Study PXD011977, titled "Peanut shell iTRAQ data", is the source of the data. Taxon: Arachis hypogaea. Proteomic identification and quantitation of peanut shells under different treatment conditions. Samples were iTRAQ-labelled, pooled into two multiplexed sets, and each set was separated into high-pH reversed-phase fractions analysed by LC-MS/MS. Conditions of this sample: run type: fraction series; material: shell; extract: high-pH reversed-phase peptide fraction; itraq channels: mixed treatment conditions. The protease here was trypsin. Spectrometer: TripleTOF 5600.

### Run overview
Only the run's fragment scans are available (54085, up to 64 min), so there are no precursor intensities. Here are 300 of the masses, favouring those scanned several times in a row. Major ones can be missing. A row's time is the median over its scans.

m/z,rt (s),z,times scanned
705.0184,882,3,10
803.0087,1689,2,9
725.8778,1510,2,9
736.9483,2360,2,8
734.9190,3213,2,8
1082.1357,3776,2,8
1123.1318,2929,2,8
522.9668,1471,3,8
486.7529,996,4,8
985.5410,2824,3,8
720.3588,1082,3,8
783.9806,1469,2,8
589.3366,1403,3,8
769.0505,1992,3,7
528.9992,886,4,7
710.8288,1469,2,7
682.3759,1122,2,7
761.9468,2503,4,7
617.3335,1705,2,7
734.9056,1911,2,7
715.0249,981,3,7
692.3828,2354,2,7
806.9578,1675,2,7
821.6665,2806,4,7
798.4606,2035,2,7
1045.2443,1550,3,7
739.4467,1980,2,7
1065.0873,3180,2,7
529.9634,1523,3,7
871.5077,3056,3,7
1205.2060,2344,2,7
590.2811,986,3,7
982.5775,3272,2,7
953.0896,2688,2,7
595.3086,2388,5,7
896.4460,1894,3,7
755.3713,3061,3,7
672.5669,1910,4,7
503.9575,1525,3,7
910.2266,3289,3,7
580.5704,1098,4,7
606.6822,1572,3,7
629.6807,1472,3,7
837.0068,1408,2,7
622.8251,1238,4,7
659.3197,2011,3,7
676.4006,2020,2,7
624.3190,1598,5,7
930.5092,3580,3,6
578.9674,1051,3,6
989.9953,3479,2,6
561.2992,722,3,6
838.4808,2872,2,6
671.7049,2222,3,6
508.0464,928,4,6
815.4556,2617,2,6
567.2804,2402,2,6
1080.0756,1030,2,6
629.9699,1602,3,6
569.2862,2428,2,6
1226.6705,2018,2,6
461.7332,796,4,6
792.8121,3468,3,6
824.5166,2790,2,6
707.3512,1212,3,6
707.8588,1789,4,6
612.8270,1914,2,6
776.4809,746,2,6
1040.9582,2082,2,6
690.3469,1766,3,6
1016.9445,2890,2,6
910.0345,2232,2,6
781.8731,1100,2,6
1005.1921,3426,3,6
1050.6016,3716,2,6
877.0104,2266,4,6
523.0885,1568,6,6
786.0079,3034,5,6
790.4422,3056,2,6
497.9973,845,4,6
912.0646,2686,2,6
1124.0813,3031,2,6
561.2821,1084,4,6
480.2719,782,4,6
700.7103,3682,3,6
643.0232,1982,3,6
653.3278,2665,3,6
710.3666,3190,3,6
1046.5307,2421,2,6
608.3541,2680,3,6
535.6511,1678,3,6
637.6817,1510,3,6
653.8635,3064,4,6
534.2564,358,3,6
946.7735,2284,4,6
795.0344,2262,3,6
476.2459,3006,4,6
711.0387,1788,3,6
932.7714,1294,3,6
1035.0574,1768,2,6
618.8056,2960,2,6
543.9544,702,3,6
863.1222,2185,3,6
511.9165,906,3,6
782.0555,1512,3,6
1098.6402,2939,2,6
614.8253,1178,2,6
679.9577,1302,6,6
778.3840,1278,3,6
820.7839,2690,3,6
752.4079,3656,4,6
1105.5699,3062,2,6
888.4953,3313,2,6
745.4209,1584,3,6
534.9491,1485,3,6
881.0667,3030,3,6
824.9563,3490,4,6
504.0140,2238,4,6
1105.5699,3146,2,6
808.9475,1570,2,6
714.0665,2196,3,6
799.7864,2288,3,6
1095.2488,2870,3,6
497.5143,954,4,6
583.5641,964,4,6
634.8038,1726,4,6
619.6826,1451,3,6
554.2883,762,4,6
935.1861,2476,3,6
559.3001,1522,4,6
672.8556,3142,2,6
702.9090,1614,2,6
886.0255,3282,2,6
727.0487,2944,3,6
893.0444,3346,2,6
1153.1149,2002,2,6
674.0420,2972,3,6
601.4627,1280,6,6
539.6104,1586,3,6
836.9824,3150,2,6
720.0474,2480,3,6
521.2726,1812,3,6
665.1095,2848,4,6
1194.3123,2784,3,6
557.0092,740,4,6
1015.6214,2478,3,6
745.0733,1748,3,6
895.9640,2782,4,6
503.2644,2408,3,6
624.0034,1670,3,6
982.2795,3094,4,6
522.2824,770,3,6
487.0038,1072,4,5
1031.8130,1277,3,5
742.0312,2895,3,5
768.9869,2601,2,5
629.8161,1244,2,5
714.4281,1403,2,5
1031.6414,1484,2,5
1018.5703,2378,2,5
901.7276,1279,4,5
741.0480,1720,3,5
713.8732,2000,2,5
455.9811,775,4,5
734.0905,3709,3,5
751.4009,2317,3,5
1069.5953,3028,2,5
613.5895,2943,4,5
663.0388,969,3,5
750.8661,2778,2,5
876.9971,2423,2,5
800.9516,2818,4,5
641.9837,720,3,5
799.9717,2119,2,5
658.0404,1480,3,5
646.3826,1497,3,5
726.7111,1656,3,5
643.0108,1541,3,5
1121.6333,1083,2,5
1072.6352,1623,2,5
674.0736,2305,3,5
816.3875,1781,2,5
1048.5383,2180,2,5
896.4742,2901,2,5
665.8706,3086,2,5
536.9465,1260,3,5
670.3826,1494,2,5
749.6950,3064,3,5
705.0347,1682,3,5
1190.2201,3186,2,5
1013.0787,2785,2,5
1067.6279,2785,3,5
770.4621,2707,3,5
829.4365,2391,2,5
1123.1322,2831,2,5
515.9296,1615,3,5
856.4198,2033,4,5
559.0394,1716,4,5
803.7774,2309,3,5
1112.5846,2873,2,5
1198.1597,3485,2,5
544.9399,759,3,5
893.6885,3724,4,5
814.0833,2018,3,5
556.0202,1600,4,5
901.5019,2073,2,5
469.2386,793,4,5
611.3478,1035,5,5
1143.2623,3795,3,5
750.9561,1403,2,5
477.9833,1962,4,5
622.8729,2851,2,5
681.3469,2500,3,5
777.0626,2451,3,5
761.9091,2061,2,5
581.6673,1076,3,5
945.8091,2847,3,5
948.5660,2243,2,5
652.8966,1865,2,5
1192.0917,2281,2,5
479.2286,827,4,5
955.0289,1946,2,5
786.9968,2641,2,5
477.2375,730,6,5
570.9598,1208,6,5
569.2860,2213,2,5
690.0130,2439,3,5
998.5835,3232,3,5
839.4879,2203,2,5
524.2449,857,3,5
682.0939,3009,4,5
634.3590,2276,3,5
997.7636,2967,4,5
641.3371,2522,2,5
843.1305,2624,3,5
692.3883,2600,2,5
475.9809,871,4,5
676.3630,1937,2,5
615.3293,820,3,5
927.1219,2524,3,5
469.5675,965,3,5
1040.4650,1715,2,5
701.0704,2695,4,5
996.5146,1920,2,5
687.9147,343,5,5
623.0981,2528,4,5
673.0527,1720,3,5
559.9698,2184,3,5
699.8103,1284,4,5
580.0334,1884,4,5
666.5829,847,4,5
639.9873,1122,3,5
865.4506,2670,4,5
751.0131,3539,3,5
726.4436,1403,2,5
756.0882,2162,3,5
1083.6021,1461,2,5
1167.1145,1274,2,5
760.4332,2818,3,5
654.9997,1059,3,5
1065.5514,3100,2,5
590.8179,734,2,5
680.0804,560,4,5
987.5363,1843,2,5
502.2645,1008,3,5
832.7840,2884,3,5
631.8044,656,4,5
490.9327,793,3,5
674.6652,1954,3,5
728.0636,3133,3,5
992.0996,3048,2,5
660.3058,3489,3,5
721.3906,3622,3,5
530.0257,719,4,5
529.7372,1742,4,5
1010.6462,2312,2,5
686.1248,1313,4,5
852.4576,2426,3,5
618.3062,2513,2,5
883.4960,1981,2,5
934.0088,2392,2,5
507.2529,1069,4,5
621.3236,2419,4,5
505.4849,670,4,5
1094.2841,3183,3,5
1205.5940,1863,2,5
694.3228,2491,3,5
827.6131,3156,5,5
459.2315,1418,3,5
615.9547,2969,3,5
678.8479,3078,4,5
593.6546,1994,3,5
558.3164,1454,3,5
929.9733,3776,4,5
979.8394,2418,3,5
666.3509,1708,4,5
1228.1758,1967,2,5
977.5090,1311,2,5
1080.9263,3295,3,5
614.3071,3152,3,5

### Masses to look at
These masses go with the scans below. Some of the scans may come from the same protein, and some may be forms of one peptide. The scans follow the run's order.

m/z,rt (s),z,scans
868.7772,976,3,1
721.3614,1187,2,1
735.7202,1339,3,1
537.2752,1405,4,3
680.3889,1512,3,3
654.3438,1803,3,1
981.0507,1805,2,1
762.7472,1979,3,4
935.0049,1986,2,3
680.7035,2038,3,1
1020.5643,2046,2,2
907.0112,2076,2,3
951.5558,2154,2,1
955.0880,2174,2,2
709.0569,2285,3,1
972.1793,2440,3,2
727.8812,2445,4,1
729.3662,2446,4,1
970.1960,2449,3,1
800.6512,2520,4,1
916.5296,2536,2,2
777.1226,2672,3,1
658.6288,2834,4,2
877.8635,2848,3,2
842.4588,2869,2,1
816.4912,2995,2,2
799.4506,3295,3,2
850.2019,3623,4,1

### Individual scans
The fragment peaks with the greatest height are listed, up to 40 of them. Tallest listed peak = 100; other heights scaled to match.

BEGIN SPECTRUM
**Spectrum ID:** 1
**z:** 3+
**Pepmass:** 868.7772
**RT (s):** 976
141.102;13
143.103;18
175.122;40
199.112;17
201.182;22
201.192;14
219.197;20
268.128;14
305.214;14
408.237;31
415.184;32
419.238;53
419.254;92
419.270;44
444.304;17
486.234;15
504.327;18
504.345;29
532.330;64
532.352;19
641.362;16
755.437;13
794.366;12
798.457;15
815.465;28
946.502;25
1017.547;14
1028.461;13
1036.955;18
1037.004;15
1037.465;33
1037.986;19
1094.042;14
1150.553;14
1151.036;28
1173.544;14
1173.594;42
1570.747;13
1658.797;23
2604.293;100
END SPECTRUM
Top candidate: (itraq8)-NIPTSEAPTTDNEDLEELRR
Match probability: 90%
Annotation: {"175.12": "y1 +R", "444.30": "y3 +LR", "815.47": "y6 +LEE", "408.24": "y6 2+", "1173.59": "y9 +NED", "1658.80": "y14", "1037.00": "y18 2+", "419.25": "b1 +(itraq8)-N", "532.33": "b2 +I", "946.50": "b6", "1017.55": "b7 +A", "798.46": "y6-NH3", "1570.75": "y13-NH3", "1028.46": "y18-NH3 2+", "504.35": "a2", "2604.29": "prec", "415.18": "int. PTSE"}

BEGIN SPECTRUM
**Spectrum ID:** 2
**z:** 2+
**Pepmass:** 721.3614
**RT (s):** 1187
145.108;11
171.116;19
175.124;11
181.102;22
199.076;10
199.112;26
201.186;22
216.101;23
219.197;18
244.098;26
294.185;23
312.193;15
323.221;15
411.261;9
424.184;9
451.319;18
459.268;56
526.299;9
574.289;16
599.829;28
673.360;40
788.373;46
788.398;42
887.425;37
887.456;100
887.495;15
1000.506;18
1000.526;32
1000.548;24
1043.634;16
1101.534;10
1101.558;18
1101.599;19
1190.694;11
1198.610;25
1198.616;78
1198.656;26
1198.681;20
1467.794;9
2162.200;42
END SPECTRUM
Top candidate: NEPTIVDVDLGNR
Match probability: 99%
Annotation: {"175.12": "y1 +R", "459.27": "y4 +LGN", "574.29": "y5 +D", "673.36": "y6 +V", "788.40": "y7 +D", "887.46": "y8 +V", "1000.55": "y9 +I", "1101.60": "y10 +T", "1198.66": "y11 +P", "599.83": "y11 2+", "244.10": "b2 +NE", "424.18": "b4-H2O", "216.10": "a2", "294.19": "int. PTI-H2O", "312.19": "int. PTI", "411.26": "int. PTIV"}

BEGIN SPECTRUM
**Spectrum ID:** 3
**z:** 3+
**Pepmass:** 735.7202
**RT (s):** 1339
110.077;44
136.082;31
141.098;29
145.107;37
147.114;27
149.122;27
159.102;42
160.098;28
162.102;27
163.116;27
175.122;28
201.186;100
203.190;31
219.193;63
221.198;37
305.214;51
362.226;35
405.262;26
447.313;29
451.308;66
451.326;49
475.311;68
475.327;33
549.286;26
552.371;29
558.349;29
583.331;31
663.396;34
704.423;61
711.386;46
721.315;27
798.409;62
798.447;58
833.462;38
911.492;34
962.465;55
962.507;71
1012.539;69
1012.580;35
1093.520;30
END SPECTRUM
Top candidate: (itraq8)-GLTQEEMVTLSGAHTIGR selected as M+1
Match probability: 99%
Annotation: {"175.12": "y1 +R", "583.33": "y5", "711.39": "y7 +GA", "798.41": "y8 +S", "911.49": "y9 +L", "1012.54": "y10 +T", "362.23": "b1 +(itraq8)-G", "475.31": "b2 +L", "704.42": "b4 +TQ", "833.46": "b5 +E", "962.51": "b6 +E", "558.35": "b3-H2O", "447.31": "a2"}

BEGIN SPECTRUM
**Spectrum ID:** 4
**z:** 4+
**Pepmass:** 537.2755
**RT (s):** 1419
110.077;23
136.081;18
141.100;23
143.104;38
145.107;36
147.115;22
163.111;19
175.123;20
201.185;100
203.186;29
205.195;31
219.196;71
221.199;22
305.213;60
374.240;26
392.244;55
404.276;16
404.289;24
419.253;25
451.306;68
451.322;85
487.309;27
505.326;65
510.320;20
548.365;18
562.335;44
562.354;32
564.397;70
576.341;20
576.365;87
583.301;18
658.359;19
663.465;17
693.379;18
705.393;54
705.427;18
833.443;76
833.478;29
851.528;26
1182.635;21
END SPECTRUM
Top candidate: unidentified

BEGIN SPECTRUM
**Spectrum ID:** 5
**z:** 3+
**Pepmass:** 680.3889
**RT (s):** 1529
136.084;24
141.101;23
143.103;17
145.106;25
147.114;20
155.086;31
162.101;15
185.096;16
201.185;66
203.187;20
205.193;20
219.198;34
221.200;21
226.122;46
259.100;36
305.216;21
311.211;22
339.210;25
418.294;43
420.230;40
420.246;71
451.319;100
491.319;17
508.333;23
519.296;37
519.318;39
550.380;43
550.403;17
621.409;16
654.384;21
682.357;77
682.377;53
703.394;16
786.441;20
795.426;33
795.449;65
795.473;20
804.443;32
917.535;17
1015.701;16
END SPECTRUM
Top candidate: (itraq8)-IGNNTIISDSVIGK(itraq8)
Match probability: 99%
Annotation: {"451.32": "y1 +K(itraq8)", "508.33": "y2 +G", "621.41": "y3 +I", "311.21": "y3 2+", "418.29": "b1 +(itraq8)-I", "703.39": "b4 +GNN", "804.44": "b5 +T", "917.54": "b6 +I", "491.32": "y2-NH3", "786.44": "b5-H2O"}

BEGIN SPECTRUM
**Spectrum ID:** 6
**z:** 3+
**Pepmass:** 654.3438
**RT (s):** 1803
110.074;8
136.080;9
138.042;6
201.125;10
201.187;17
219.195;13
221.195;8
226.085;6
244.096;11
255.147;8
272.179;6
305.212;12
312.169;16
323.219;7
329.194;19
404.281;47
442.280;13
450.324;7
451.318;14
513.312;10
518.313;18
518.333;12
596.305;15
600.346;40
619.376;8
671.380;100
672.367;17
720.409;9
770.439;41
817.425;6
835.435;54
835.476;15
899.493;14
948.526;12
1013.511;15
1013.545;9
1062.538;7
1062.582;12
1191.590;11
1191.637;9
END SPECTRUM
Top candidate: (itraq8)-VNTTDLNEVASAIGPR
Match probability: 99%
Annotation: {"329.19": "y3 +GPR", "442.28": "y4 +I", "513.31": "y5 +A", "600.35": "y6 +S", "671.38": "y7 +A", "770.44": "y8 +V", "899.49": "y9 +E", "1013.55": "y10 +N", "404.28": "b1 +(itraq8)-V", "518.33": "b2 +N", "619.38": "b3 +T", "720.41": "b4 +T", "835.44": "b5 +D", "948.53": "b6 +L", "1062.58": "b7 +N", "1191.64": "b8 +E", "255.15": "y2-NH3", "312.17": "y3-NH3", "817.43": "b5-H2O", "305.21": "whole tag"}

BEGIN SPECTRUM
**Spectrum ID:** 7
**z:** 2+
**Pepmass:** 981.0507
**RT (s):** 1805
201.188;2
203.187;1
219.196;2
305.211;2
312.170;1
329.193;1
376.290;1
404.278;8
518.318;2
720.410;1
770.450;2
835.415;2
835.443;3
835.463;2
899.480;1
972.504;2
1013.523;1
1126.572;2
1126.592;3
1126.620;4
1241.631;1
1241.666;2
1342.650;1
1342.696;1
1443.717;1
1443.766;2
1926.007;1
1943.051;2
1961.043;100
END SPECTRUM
Same neutral mass as scan 6, at another charge and at about the same time. Recurring here: that scan's b1, b4, b5, y3, y8, y9 and y10.
Top candidate: (itraq8)-VNTTDLNEVASAIGPR
Match probability: 99%
Annotation: {"329.19": "y3 +GPR", "770.45": "y8", "899.48": "y9 +E", "1013.52": "y10 +N", "1126.62": "y11 +L", "1241.67": "y12 +D", "1342.70": "y13 +T", "1443.77": "y14 +T", "404.28": "b1 +(itraq8)-V", "518.32": "b2 +N", "720.41": "b4 +TT", "835.44": "b5 +D", "312.17": "y3-NH3", "376.29": "a1", "972.50": "prec-NH3 2+", "1961.04": "prec", "305.21": "whole tag"}

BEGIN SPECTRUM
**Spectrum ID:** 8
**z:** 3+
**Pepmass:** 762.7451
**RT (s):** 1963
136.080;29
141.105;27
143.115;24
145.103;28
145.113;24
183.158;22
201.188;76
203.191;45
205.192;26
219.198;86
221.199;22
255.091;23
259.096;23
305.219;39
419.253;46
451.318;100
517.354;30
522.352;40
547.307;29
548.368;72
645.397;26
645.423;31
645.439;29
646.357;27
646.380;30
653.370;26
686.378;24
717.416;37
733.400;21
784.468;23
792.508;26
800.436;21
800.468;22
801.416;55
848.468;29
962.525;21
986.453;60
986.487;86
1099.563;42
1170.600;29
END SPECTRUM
Top candidate: (itraq8)-SFFDANLALTEQPPK(itraq8)
Match probability: 99%
Annotation: {"451.32": "y1 +K(itraq8)", "548.37": "y2 +P", "645.42": "y3 +P", "686.38": "b3 +(itraq8)-SFF", "801.42": "b4 +D", "986.49": "b6 +AN", "1099.56": "b7 +L", "1170.60": "b8 +A"}

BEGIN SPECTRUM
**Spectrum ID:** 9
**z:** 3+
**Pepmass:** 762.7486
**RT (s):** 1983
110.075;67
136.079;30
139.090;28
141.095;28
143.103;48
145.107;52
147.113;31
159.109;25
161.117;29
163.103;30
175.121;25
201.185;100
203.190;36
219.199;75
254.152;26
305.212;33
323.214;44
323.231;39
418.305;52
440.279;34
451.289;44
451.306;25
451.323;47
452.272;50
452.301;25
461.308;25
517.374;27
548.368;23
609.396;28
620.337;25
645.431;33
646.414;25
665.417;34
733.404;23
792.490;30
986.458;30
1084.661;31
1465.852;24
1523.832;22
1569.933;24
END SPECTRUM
Top candidate: unassigned

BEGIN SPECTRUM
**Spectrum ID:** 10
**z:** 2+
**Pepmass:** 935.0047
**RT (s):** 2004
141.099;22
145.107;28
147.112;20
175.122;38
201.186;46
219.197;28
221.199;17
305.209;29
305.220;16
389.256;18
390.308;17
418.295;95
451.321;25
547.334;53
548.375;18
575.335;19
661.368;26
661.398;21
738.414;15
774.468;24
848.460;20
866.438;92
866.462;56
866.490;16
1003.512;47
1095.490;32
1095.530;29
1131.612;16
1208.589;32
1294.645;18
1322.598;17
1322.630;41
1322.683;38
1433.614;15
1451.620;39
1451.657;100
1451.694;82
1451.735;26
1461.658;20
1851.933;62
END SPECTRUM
Top candidate: (itraq8)-IENINDQYWTLR
Match probability: 99%
Annotation: {"389.26": "y3 +TLR", "575.34": "y4 +W", "866.46": "y6 +QY", "1095.53": "y8 +ND", "1208.59": "y9 +I", "1322.63": "y10 +N", "1451.69": "y11 +E", "418.30": "b1 +(itraq8)-I", "547.33": "b2 +E", "774.47": "b4 +NI", "1131.61": "b7 +NDQ", "1294.65": "b8 +Y", "390.31": "a1"}

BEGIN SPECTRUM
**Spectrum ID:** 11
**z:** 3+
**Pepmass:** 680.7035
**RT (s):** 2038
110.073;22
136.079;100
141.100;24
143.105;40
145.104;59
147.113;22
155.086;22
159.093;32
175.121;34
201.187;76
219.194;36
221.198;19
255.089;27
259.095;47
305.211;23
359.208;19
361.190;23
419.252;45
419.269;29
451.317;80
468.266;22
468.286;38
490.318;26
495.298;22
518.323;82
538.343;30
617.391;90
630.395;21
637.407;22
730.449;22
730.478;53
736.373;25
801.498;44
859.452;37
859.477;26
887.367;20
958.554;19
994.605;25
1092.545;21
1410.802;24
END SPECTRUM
Top candidate: (itraq8)-NVVIAFPDDGAWK(itraq8)
Match probability: 99%
Annotation: {"451.32": "y1 +K(itraq8)", "637.41": "y2 +W", "1092.55": "y7", "419.25": "b1 +(itraq8)-N", "518.32": "b2 +V", "617.39": "b3 +V", "730.48": "b4 +I", "801.50": "b5 +A", "159.09": "imm. W", "305.21": "whole tag"}

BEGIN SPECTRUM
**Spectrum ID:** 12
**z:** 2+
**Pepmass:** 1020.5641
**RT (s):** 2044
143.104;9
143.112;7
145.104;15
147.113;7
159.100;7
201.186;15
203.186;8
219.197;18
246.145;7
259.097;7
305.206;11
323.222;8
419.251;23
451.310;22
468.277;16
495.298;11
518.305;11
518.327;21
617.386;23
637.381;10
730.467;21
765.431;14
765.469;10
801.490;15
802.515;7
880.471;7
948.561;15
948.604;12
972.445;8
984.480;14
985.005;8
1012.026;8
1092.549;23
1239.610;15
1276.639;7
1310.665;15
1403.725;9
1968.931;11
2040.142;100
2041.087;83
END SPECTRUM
Same neutral mass as scan 11, in a different charge state and at about the same time. Recurring here: that scan's b1, b2, b3, b4, b5, y1 and y7.
Top candidate: (itraq8)-NVVIAFPDDGAWK(itraq8)
Match probability: 99%
Annotation: {"451.31": "y1 +K(itraq8)", "637.38": "y2 +W", "880.47": "y5 +DGA", "1092.55": "y7 +PD", "1239.61": "y8 +F", "1310.67": "y9 +A", "419.25": "b1 +(itraq8)-N", "518.33": "b2 +V", "617.39": "b3 +V", "730.47": "b4 +I", "801.49": "b5 +A", "948.56": "b6 +F", "1403.73": "b11", "1012.03": "prec-NH3 2+", "305.21": "whole tag"}

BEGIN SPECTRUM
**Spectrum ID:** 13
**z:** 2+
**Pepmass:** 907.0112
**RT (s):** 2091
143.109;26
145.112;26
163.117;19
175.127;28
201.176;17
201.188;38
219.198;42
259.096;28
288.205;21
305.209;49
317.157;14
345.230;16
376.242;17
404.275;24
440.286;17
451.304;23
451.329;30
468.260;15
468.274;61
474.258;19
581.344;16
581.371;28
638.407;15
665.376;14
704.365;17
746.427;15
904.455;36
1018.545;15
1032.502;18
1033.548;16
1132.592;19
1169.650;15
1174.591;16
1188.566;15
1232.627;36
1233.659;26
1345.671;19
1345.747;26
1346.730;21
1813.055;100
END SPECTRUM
Top candidate: (itraq8)-YITVQSLTEEGLR
Match probability: 99%
Annotation: {"288.21": "y2 +LR", "345.23": "y3 +G", "474.26": "y4 +E", "704.37": "y6 +TE", "1232.63": "y11", "1345.75": "y12 +I", "468.27": "b1 +(itraq8)-Y", "581.37": "b2 +I", "440.29": "a1"}

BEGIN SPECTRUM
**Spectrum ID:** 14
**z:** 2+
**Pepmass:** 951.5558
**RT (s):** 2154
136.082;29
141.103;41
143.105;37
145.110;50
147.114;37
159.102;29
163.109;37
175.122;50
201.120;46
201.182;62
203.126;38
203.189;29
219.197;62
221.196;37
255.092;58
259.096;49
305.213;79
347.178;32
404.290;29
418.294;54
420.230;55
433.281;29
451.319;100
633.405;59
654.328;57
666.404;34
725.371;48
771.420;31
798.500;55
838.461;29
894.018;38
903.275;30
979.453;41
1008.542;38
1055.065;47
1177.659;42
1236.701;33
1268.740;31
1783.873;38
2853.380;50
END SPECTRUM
Top candidate: (itraq8)-DAYAIVDAISQK(itraq8)
Match probability: 90%
Annotation: {"451.32": "y1 +K(itraq8)", "666.40": "y3 +SQ", "654.33": "b3 +(itraq8)-DAY", "725.37": "b4 +A", "838.46": "b5 +I", "1236.70": "b9", "305.21": "whole tag"}

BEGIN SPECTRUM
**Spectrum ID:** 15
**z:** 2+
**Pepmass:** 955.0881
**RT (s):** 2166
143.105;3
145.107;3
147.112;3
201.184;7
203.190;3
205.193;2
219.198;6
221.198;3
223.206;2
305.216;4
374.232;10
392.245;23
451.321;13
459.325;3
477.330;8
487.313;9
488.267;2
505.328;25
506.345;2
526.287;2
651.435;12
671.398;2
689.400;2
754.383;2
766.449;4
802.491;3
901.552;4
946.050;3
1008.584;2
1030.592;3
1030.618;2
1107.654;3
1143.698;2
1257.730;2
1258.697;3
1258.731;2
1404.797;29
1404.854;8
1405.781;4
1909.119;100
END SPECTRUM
Top candidate: (itraq8)-SIPSIVELDSLK(itraq8)
Match probability: 99%
Annotation: {"451.32": "y1 +K(itraq8)", "651.44": "y3 +SL", "766.45": "y4 +D", "1008.58": "y6 +EL", "1107.65": "y7 +V", "392.25": "b1 +(itraq8)-S", "505.33": "b2 +I", "689.40": "b4 +PS", "802.49": "b5 +I", "901.55": "b6 +V", "1030.62": "b7 +E", "1143.70": "b8 +L", "1258.73": "b9 +D", "487.31": "b2-H2O", "671.40": "b4-H2O", "477.33": "a2", "526.29": "int. PSIVE"}

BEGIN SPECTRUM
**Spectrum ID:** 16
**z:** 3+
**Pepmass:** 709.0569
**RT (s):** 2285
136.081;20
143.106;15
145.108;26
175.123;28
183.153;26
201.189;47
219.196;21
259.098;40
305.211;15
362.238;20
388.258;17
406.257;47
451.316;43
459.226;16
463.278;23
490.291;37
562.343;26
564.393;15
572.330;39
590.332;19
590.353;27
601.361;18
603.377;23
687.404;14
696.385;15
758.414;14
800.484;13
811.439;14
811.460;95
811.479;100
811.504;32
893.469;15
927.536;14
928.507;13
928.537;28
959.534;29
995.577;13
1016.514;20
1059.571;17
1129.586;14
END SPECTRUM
Top candidate: (itraq8)-TPSPIQMAAIPLGLQQR
Match probability: 90%
Annotation: {"811.48": "y7", "406.26": "b1 +(itraq8)-T", "590.35": "b3 +PS", "687.40": "b4 +P", "800.48": "b5 +I", "928.54": "b6 +Q", "1059.57": "b7 +M", "572.33": "b3-H2O", "562.34": "a3", "305.21": "whole tag"}

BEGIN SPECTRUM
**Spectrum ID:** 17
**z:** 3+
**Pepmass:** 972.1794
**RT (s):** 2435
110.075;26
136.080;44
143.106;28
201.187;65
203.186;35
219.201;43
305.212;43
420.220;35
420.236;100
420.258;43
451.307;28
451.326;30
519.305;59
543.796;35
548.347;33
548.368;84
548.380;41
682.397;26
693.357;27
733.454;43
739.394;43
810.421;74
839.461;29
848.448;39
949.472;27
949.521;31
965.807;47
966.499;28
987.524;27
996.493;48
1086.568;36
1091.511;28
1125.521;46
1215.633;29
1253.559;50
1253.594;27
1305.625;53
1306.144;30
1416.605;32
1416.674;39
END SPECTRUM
Top candidate: (itraq8)-DVYGAWEQYLGLEHTDNAPK(itraq8)
Match probability: 99%
Annotation: {"451.33": "y1 +K(itraq8)", "548.37": "y2 +P", "733.45": "y4 +NA", "949.52": "y6 +TD", "1086.57": "y7 +H", "543.80": "y7 2+", "1215.63": "y8 +E", "693.36": "y10 2+ +GL", "420.24": "b1 +(itraq8)-D", "519.31": "b2 +V", "739.39": "b4 +YG", "810.42": "b5 +A", "996.49": "b6 +W", "1253.59": "b8 +EQ", "1416.67": "b9 +Y", "1091.51": "b16 2+", "966.50": "prec-NH3 3+", "305.21": "whole tag"}

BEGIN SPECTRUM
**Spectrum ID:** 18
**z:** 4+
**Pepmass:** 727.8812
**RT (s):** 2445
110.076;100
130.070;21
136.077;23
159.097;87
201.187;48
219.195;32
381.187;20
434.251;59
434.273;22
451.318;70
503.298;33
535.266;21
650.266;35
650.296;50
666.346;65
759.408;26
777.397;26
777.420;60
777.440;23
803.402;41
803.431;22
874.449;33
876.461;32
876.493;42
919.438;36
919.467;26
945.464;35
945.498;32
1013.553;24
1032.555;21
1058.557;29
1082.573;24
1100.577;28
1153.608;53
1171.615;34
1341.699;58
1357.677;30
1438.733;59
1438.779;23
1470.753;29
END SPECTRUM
Top candidate: (itraq8)-ELTEVHSAWLPPWLAAHYVQTR
Match probability: 99%
Annotation: {"503.30": "y4", "666.35": "y5 +Y", "803.40": "y6 +H", "874.45": "y7 +A", "945.50": "y8 +A", "1058.56": "y9 +L", "1341.70": "y11 +PW", "1438.78": "y12 +P", "434.25": "b1 +(itraq8)-E", "777.42": "b4 +LTE", "876.49": "b5 +V", "1013.55": "b6 +H", "1100.58": "b7 +S", "1171.62": "b8 +A", "1357.68": "b9 +W", "1470.75": "b10 +L", "759.41": "b4-H2O", "1082.57": "b7-H2O", "1153.61": "b8-H2O", "381.19": "int. PPW", "136.08": "imm. Y"}

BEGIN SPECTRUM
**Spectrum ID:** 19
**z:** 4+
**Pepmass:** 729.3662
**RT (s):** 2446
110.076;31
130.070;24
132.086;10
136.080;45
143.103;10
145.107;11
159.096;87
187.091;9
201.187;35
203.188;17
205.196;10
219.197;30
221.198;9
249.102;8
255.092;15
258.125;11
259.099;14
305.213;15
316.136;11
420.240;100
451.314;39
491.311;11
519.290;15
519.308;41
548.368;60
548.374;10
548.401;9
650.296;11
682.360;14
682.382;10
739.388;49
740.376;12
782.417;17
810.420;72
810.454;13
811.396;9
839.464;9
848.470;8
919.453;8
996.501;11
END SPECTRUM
The same neutral mass as scan 17, at another charge and at about the same time. Recurring here: scan 17's b1, b2, b4, b5, b6 and y2.
Top candidate: (itraq8)-DVYGAWEQYLGLEHTDNAPK(itraq8)
Match probability: 90%
Annotation: {"451.31": "y1 +K(itraq8)", "548.37": "y2 +P", "848.47": "y5 +DNA", "420.24": "b1 +(itraq8)-D", "519.31": "b2 +V", "682.38": "b3 +Y", "739.39": "b4 +G", "810.42": "b5 +A", "996.50": "b6 +W", "491.31": "a2", "305.21": "whole tag"}

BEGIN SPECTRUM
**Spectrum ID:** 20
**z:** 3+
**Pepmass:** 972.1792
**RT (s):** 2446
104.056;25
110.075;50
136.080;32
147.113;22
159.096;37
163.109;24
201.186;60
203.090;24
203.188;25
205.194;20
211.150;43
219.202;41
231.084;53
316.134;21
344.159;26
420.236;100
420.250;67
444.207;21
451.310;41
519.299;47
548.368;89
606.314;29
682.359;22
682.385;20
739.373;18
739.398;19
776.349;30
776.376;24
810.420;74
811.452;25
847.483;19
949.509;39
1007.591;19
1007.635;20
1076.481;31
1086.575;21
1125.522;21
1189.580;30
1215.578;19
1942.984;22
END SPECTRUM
Same precursor as scan 17 and at about the same time. Shared peaks include that scan's b1, b2, b4, b5, y2, y6 and y7.
Top candidate: (itraq8)-DVYGAWEQYLGLEHTDNAPK(itraq8)
Match probability: 90%
Annotation: {"451.31": "y1 +K(itraq8)", "548.37": "y2 +P", "949.51": "y6", "1086.58": "y7 +H", "420.24": "b1 +(itraq8)-D", "519.30": "b2 +V", "682.36": "b3 +Y", "739.40": "b4 +G", "810.42": "b5 +A", "1125.52": "b7 +WE", "1189.58": "y18-H2O 2+"}

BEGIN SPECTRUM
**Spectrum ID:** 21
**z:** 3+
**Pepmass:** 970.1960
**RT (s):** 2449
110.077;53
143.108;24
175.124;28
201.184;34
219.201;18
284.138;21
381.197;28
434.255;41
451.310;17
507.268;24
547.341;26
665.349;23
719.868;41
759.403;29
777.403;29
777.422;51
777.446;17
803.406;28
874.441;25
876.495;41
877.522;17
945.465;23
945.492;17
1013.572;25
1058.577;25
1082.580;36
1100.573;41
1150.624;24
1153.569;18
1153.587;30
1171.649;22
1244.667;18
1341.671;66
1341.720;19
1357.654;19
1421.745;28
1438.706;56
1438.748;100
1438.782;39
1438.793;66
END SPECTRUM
The same neutral mass as scan 18, in a different charge state and at about the same time. Shared peaks include scan 18's b6, b7, y6, y7, y8, y9, y11 and y12.
Top candidate: (itraq8)-ELTEVHSAWLPPWLAAHYVQTR
Match probability: 99%
Annotation: {"803.41": "y6", "874.44": "y7 +A", "945.49": "y8 +A", "1058.58": "y9 +L", "1244.67": "y10 +W", "1341.72": "y11 +P", "1438.75": "y12 +P", "434.26": "b1 +(itraq8)-E", "547.34": "b2 +L", "777.42": "b4 +TE", "876.50": "b5 +V", "1013.57": "b6 +H", "1100.57": "b7 +S", "1171.65": "b8 +A", "1421.75": "y12-NH3", "1082.58": "b7-H2O", "284.14": "int. PW"}

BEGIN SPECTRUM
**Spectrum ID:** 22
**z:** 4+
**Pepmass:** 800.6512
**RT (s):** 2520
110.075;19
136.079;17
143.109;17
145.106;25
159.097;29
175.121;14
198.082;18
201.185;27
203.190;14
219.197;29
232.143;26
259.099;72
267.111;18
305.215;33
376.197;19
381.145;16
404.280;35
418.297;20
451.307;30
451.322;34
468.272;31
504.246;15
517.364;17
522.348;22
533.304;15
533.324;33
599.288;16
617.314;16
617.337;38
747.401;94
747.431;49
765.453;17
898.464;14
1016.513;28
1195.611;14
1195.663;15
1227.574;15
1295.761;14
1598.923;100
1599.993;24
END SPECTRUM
Top candidate: (itraq8)-IDVDPPDGFVSEHELTQWNVLQSNR
Match probability: 90%
Annotation: {"175.12": "y1 +R", "376.20": "y3 +SN", "504.25": "y4 +Q", "617.34": "y5 +L", "1016.51": "y8 +WNV", "418.30": "b1 +(itraq8)-I", "533.32": "b2 +D", "747.43": "b4 +VD", "305.22": "whole tag"}

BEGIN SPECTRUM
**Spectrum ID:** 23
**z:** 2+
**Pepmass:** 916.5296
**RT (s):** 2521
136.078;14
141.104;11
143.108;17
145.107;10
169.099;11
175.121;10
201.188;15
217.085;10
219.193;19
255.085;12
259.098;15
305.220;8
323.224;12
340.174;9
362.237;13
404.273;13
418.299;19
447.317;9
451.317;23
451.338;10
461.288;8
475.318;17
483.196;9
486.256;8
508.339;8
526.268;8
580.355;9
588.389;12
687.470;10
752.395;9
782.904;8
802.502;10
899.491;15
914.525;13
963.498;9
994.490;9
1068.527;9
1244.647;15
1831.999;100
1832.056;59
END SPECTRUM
Top candidate: (itraq8)-GLLVDDIMGYK(itraq8)
Match probability: 98%
Annotation: {"451.32": "y1 +K(itraq8)", "1244.65": "y8", "362.24": "b1 +(itraq8)-G", "475.32": "b2 +L", "687.47": "b4 +LV", "802.50": "b5 +D"}

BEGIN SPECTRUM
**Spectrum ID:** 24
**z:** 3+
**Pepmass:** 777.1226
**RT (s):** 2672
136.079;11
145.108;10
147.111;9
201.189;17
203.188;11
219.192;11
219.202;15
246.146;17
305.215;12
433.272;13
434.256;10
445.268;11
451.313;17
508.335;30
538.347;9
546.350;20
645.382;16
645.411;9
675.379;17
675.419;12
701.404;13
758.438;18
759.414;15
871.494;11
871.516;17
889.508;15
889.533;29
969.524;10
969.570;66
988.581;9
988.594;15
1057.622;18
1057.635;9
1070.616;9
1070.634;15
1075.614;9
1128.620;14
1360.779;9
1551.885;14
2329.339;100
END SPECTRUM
Top candidate: (itraq8)-GALETLVSALTPINHGK(itraq8)
Match probability: 99%
Annotation: {"451.31": "y1 +K(itraq8)", "508.34": "y2 +G", "645.38": "y3 +H", "969.57": "y6 +PIN", "1070.63": "y7 +T", "433.27": "b2 +(itraq8)-GA", "546.35": "b3 +L", "675.38": "b4 +E", "889.53": "b6 +TL", "988.59": "b7 +V", "1075.61": "b8 +S", "1360.78": "b11 +ALT", "758.44": "b5-H2O", "871.52": "b6-H2O", "1057.62": "b8-H2O", "2329.34": "prec"}

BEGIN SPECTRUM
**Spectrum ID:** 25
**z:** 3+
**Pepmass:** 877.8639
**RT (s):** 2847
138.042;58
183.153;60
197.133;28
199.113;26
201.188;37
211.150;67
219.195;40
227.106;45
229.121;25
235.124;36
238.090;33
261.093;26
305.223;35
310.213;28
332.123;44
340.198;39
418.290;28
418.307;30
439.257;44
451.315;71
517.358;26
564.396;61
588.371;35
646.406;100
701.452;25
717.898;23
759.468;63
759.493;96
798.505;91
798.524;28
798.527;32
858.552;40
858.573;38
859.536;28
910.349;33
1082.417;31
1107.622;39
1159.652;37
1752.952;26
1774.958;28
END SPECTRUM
Top candidate: (itraq8)-LVEIVPELPDPVLDPHIK(itraq8)
Match probability: 99%
Annotation: {"451.32": "y1 +K(itraq8)", "564.40": "y2 +I", "701.45": "y3 +H", "798.51": "y4 +P", "717.90": "y10 2+", "1107.62": "y17 2+", "418.29": "b1 +(itraq8)-L", "517.36": "b2 +V", "646.41": "b3 +E", "759.49": "b4 +I", "858.55": "b5 +V"}

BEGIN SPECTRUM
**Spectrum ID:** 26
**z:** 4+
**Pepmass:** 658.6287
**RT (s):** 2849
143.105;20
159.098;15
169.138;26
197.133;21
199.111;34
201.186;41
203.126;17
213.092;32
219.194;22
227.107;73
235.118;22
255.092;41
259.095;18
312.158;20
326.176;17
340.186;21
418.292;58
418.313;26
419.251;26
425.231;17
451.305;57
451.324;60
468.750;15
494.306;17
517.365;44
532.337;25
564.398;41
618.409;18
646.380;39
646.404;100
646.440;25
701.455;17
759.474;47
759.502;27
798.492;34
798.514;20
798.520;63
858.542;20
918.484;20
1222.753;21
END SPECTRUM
The same neutral mass as scan 25, in a different charge state and at about the same time. Recurring here: that scan's b1, b2, b3, b4, y1, y2, y3 and y4.
Top candidate: (itraq8)-LVEIVPELPDPVLDPHIK(itraq8)
Match probability: 99%
Annotation: {"451.32": "y1 +K(itraq8)", "564.40": "y2 +I", "701.46": "y3 +H", "798.51": "y4 +P", "1222.75": "y8", "418.29": "b1 +(itraq8)-L", "517.37": "b2 +V", "646.40": "b3 +E", "759.50": "b4 +I", "618.41": "a3", "312.16": "int. DPV", "340.19": "int. PEL"}

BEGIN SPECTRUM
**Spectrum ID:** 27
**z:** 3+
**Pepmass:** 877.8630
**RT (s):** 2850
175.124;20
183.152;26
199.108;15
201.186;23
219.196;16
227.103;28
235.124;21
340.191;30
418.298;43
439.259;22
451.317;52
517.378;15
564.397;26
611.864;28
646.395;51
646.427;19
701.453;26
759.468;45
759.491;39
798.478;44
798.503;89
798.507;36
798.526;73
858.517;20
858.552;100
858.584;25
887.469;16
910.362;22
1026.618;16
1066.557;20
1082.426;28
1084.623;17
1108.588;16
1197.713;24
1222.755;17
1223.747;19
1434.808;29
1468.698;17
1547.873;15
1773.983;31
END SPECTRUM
The same precursor as scan 25 and at about the same time. Recurring here: scan 25's b1, b3, b4, b5, y1, y2, y3 and y4.
Top candidate: (itraq8)-LVEIVPELPDPVLDPHIK(itraq8)
Match probability: 99%
Annotation: {"451.32": "y1 +K(itraq8)", "564.40": "y2 +I", "701.45": "y3 +H", "798.51": "y4 +P", "1026.62": "y6 +LD", "1222.76": "y8 +PV", "611.86": "y8 2+", "1434.81": "y10 +PD", "1547.87": "y11 +L", "1773.98": "y13 +PE", "418.30": "b1 +(itraq8)-L", "646.40": "b3 +VE", "759.49": "b4 +I", "858.55": "b5 +V", "1197.71": "b8 +PEL"}

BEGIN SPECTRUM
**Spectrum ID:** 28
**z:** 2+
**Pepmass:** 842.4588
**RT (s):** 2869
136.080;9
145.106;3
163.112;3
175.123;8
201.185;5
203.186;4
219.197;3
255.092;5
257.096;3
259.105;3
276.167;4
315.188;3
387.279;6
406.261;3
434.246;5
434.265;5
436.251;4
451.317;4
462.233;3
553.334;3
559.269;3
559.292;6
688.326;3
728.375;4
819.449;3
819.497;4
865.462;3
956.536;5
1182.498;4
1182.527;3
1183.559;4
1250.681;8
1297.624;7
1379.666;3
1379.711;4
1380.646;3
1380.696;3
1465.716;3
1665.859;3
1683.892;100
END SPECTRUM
Top candidate: (itraq8)-EFFHGLFDLVR
Match probability: 90%
Annotation: {"387.28": "y3 +LVR", "956.54": "y8", "1250.68": "y10 +FF", "865.46": "b4", "406.26": "a1", "553.33": "a2"}

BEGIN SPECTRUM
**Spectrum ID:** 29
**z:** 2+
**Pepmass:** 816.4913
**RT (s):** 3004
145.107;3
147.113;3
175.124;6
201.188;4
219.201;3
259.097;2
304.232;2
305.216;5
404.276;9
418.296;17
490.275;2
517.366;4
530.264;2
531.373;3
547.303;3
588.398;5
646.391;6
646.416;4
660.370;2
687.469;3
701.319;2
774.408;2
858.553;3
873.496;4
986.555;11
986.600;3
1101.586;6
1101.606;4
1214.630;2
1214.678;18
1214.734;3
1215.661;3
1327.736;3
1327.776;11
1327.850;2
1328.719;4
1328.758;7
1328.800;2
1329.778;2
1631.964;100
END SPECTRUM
Top candidate: (itraq8)-LIDIVNIGPAFR
Match probability: 99%
Annotation: {"490.28": "y4", "547.30": "y5 +G", "660.37": "y6 +I", "873.50": "y8 +VN", "1101.61": "y10 +DI", "1214.68": "y11 +I", "418.30": "b1 +(itraq8)-L", "531.37": "b2 +I", "646.42": "b3 +D", "858.55": "b5 +IV", "530.26": "y5-NH3", "1631.96": "prec"}

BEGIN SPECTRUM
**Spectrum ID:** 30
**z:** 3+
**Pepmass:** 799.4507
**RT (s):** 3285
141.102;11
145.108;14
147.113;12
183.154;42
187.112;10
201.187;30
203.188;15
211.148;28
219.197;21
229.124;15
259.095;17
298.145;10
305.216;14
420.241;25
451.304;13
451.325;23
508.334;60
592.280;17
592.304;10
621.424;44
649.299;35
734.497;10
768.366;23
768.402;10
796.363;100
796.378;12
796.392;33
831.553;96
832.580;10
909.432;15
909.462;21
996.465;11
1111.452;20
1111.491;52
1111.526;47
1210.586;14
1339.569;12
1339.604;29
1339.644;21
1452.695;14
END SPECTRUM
Top candidate: (itraq8)-DGDGFLSDVELLPIIGK(itraq8)
Match probability: 99%
Annotation: {"451.33": "y1 +K(itraq8)", "508.33": "y2 +G", "621.42": "y3 +I", "734.50": "y4 +I", "831.55": "y5 +P", "420.24": "b1 +(itraq8)-D", "592.28": "b3 +GD", "649.30": "b4 +G", "796.38": "b5 +F", "909.46": "b6 +L", "1111.53": "b8 +SD", "1210.59": "b9 +V", "1339.64": "b10 +E", "1452.70": "b11 +L"}

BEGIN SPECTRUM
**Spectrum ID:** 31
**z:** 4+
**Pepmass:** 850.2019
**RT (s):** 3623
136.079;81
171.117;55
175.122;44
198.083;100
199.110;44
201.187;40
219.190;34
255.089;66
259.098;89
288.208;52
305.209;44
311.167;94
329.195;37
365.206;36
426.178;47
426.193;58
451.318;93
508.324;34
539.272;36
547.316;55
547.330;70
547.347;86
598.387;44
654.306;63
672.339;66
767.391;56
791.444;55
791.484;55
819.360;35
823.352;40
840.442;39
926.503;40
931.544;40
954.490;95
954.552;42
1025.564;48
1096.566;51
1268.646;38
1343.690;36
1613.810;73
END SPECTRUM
Top candidate: (itraq8)-LEPFYFGNAIQSIPTFATAADVLSHDLR
Match probability: 90%
Annotation: {"175.12": "y1 +R", "288.21": "y2 +L", "954.49": "y8", "1096.57": "y10 +AA", "1268.65": "y12 +AT", "1613.81": "y15 +PTF", "547.35": "b2 +(itraq8)-LE", "791.44": "b4 +PF", "1343.69": "b9", "305.21": "whole tag"}

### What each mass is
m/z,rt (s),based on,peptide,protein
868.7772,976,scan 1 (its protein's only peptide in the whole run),(itraq8)-NIPTSEAPTTDNEDLEELRR,Ubiquitin-like modifier-activating enzyme 5 (A0A445BQT6) (rests on one peptide)
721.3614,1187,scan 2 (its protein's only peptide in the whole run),NEPTIVDVDLGNR,"3-dehydroquinate synthase, chloroplastic (A0A444WUN5) (rests on one peptide)"
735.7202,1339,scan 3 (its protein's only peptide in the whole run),(itraq8)-GLTQEEMVTLSGAHTIGR selected as M+1,Peroxidase (A0A444X4F6) (rests on one peptide)
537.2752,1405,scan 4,no label,-
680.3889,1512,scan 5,(itraq8)-IGNNTIISDSVIGK(itraq8),Translation initiation factor eIF2B subunit epsilon (A0A445CNQ1)
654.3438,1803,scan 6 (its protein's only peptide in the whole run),(itraq8)-VNTTDLNEVASAIGPR,"Cystathionine beta-lyase, chloroplastic (A0A445CM19) (rests on one peptide)"
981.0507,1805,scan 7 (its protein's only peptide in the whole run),(itraq8)-VNTTDLNEVASAIGPR,"Cystathionine beta-lyase, chloroplastic (A0A445CM19) (rests on one peptide)"
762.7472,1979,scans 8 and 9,(itraq8)-SFFDANLALTEQPPK(itraq8),Glucose-1-phosphate adenylyltransferase (A0A445CBZ6)
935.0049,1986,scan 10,(itraq8)-IENINDQYWTLR,ubiquitinyl hydrolase 1 (A0A445C4I0)
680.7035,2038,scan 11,(itraq8)-NVVIAFPDDGAWK(itraq8),ribose-phosphate diphosphokinase (A0A444YEU5)
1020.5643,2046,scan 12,(itraq8)-NVVIAFPDDGAWK(itraq8),ribose-phosphate diphosphokinase (A0A444YEU5)
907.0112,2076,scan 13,(itraq8)-YITVQSLTEEGLR,"Histidinol dehydrogenase, chloroplastic (A0A444WPM8)"
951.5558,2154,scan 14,(itraq8)-DAYAIVDAISQK(itraq8),Golgin candidate 6 (A0A444YYY1)
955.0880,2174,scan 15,(itraq8)-SIPSIVELDSLK(itraq8),UTP--glucose-1-phosphate uridylyltransferase (A0A445DQ58)
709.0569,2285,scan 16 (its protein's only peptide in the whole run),(itraq8)-TPSPIQMAAIPLGLQQR,DEAD-box ATP-dependent RNA helicase 21 (A0A445AYA8) (rests on one peptide)
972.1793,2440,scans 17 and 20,(itraq8)-DVYGAWEQYLGLEHTDNAPK(itraq8),ubiquitinyl hydrolase 1 (A0A445C4I0)
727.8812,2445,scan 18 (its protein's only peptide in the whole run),(itraq8)-ELTEVHSAWLPPWLAAHYVQTR,Uncharacterized protein (A0A445B455) (rests on one peptide)
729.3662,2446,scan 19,(itraq8)-DVYGAWEQYLGLEHTDNAPK(itraq8),ubiquitinyl hydrolase 1 (A0A445C4I0)
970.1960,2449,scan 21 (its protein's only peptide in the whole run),(itraq8)-ELTEVHSAWLPPWLAAHYVQTR,Uncharacterized protein (A0A445B455) (rests on one peptide)
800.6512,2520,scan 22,(itraq8)-IDVDPPDGFVSEHELTQWNVLQSNR,Calumenin (A0A444XUA9)
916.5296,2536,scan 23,(itraq8)-GLLVDDIMGYK(itraq8),Translation initiation factor eIF2B subunit epsilon (A0A445CNQ1)
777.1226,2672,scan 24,(itraq8)-GALETLVSALTPINHGK(itraq8),Golgin candidate 6 (A0A444YYY1)
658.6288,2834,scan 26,(itraq8)-LVEIVPELPDPVLDPHIK(itraq8),"a variant or close relative of Histidinol dehydrogenase, chloroplastic (A0A444WPM8)"
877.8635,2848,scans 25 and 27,(itraq8)-LVEIVPELPDPVLDPHIK(itraq8),"a variant or close relative of Histidinol dehydrogenase, chloroplastic (A0A444WPM8)"
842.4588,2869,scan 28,(itraq8)-EFFHGLFDLVR,Calumenin (A0A444XUA9)
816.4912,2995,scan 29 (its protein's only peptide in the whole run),(itraq8)-LIDIVNIGPAFR,MPN domain-containing protein (A0A445EA11) (rests on one peptide)
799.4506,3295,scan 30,(itraq8)-DGDGFLSDVELLPIIGK(itraq8),Calumenin (A0A444XUA9)
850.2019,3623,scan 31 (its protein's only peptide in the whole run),(itraq8)-LEPFYFGNAIQSIPTFATAADVLSHDLR,Acetyltransferase (A0A445C5Q5) (rests on one peptide)

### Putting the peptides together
- Scans 5 and 23: 2 peptides of Translation initiation factor eIF2B subunit epsilon (Ahy_A06g027457, A0A445CNQ1). These scans cover residues 274-284 and 364-377 of its 750 residues.
- Scans 10, 17, 19 and 20: 2 peptides of ubiquitinyl hydrolase 1 (Ahy_A07g031608, A0A445C4I0). These scans cover residues 1024-1035 and 1134-1153 of its 1173 residues.
- Scans 13, 25, 26 and 27: 2 peptides of Histidinol dehydrogenase, chloroplastic (Ahy_Scaffold6g107860, A0A444WPM8) or of its close relatives.
- Scans 14 and 24: 2 peptides of Golgin candidate 6 (Ahy_B05g074471, A0A444YYY1). These scans cover residues 112-128 and 614-625 of its 944 residues.
- Scans 22, 28 and 30: 3 peptides of Calumenin (Ahy_B09g099646, A0A444XUA9). These scans cover residues 135-159, 262-272 and 303-319 of its 380 residues.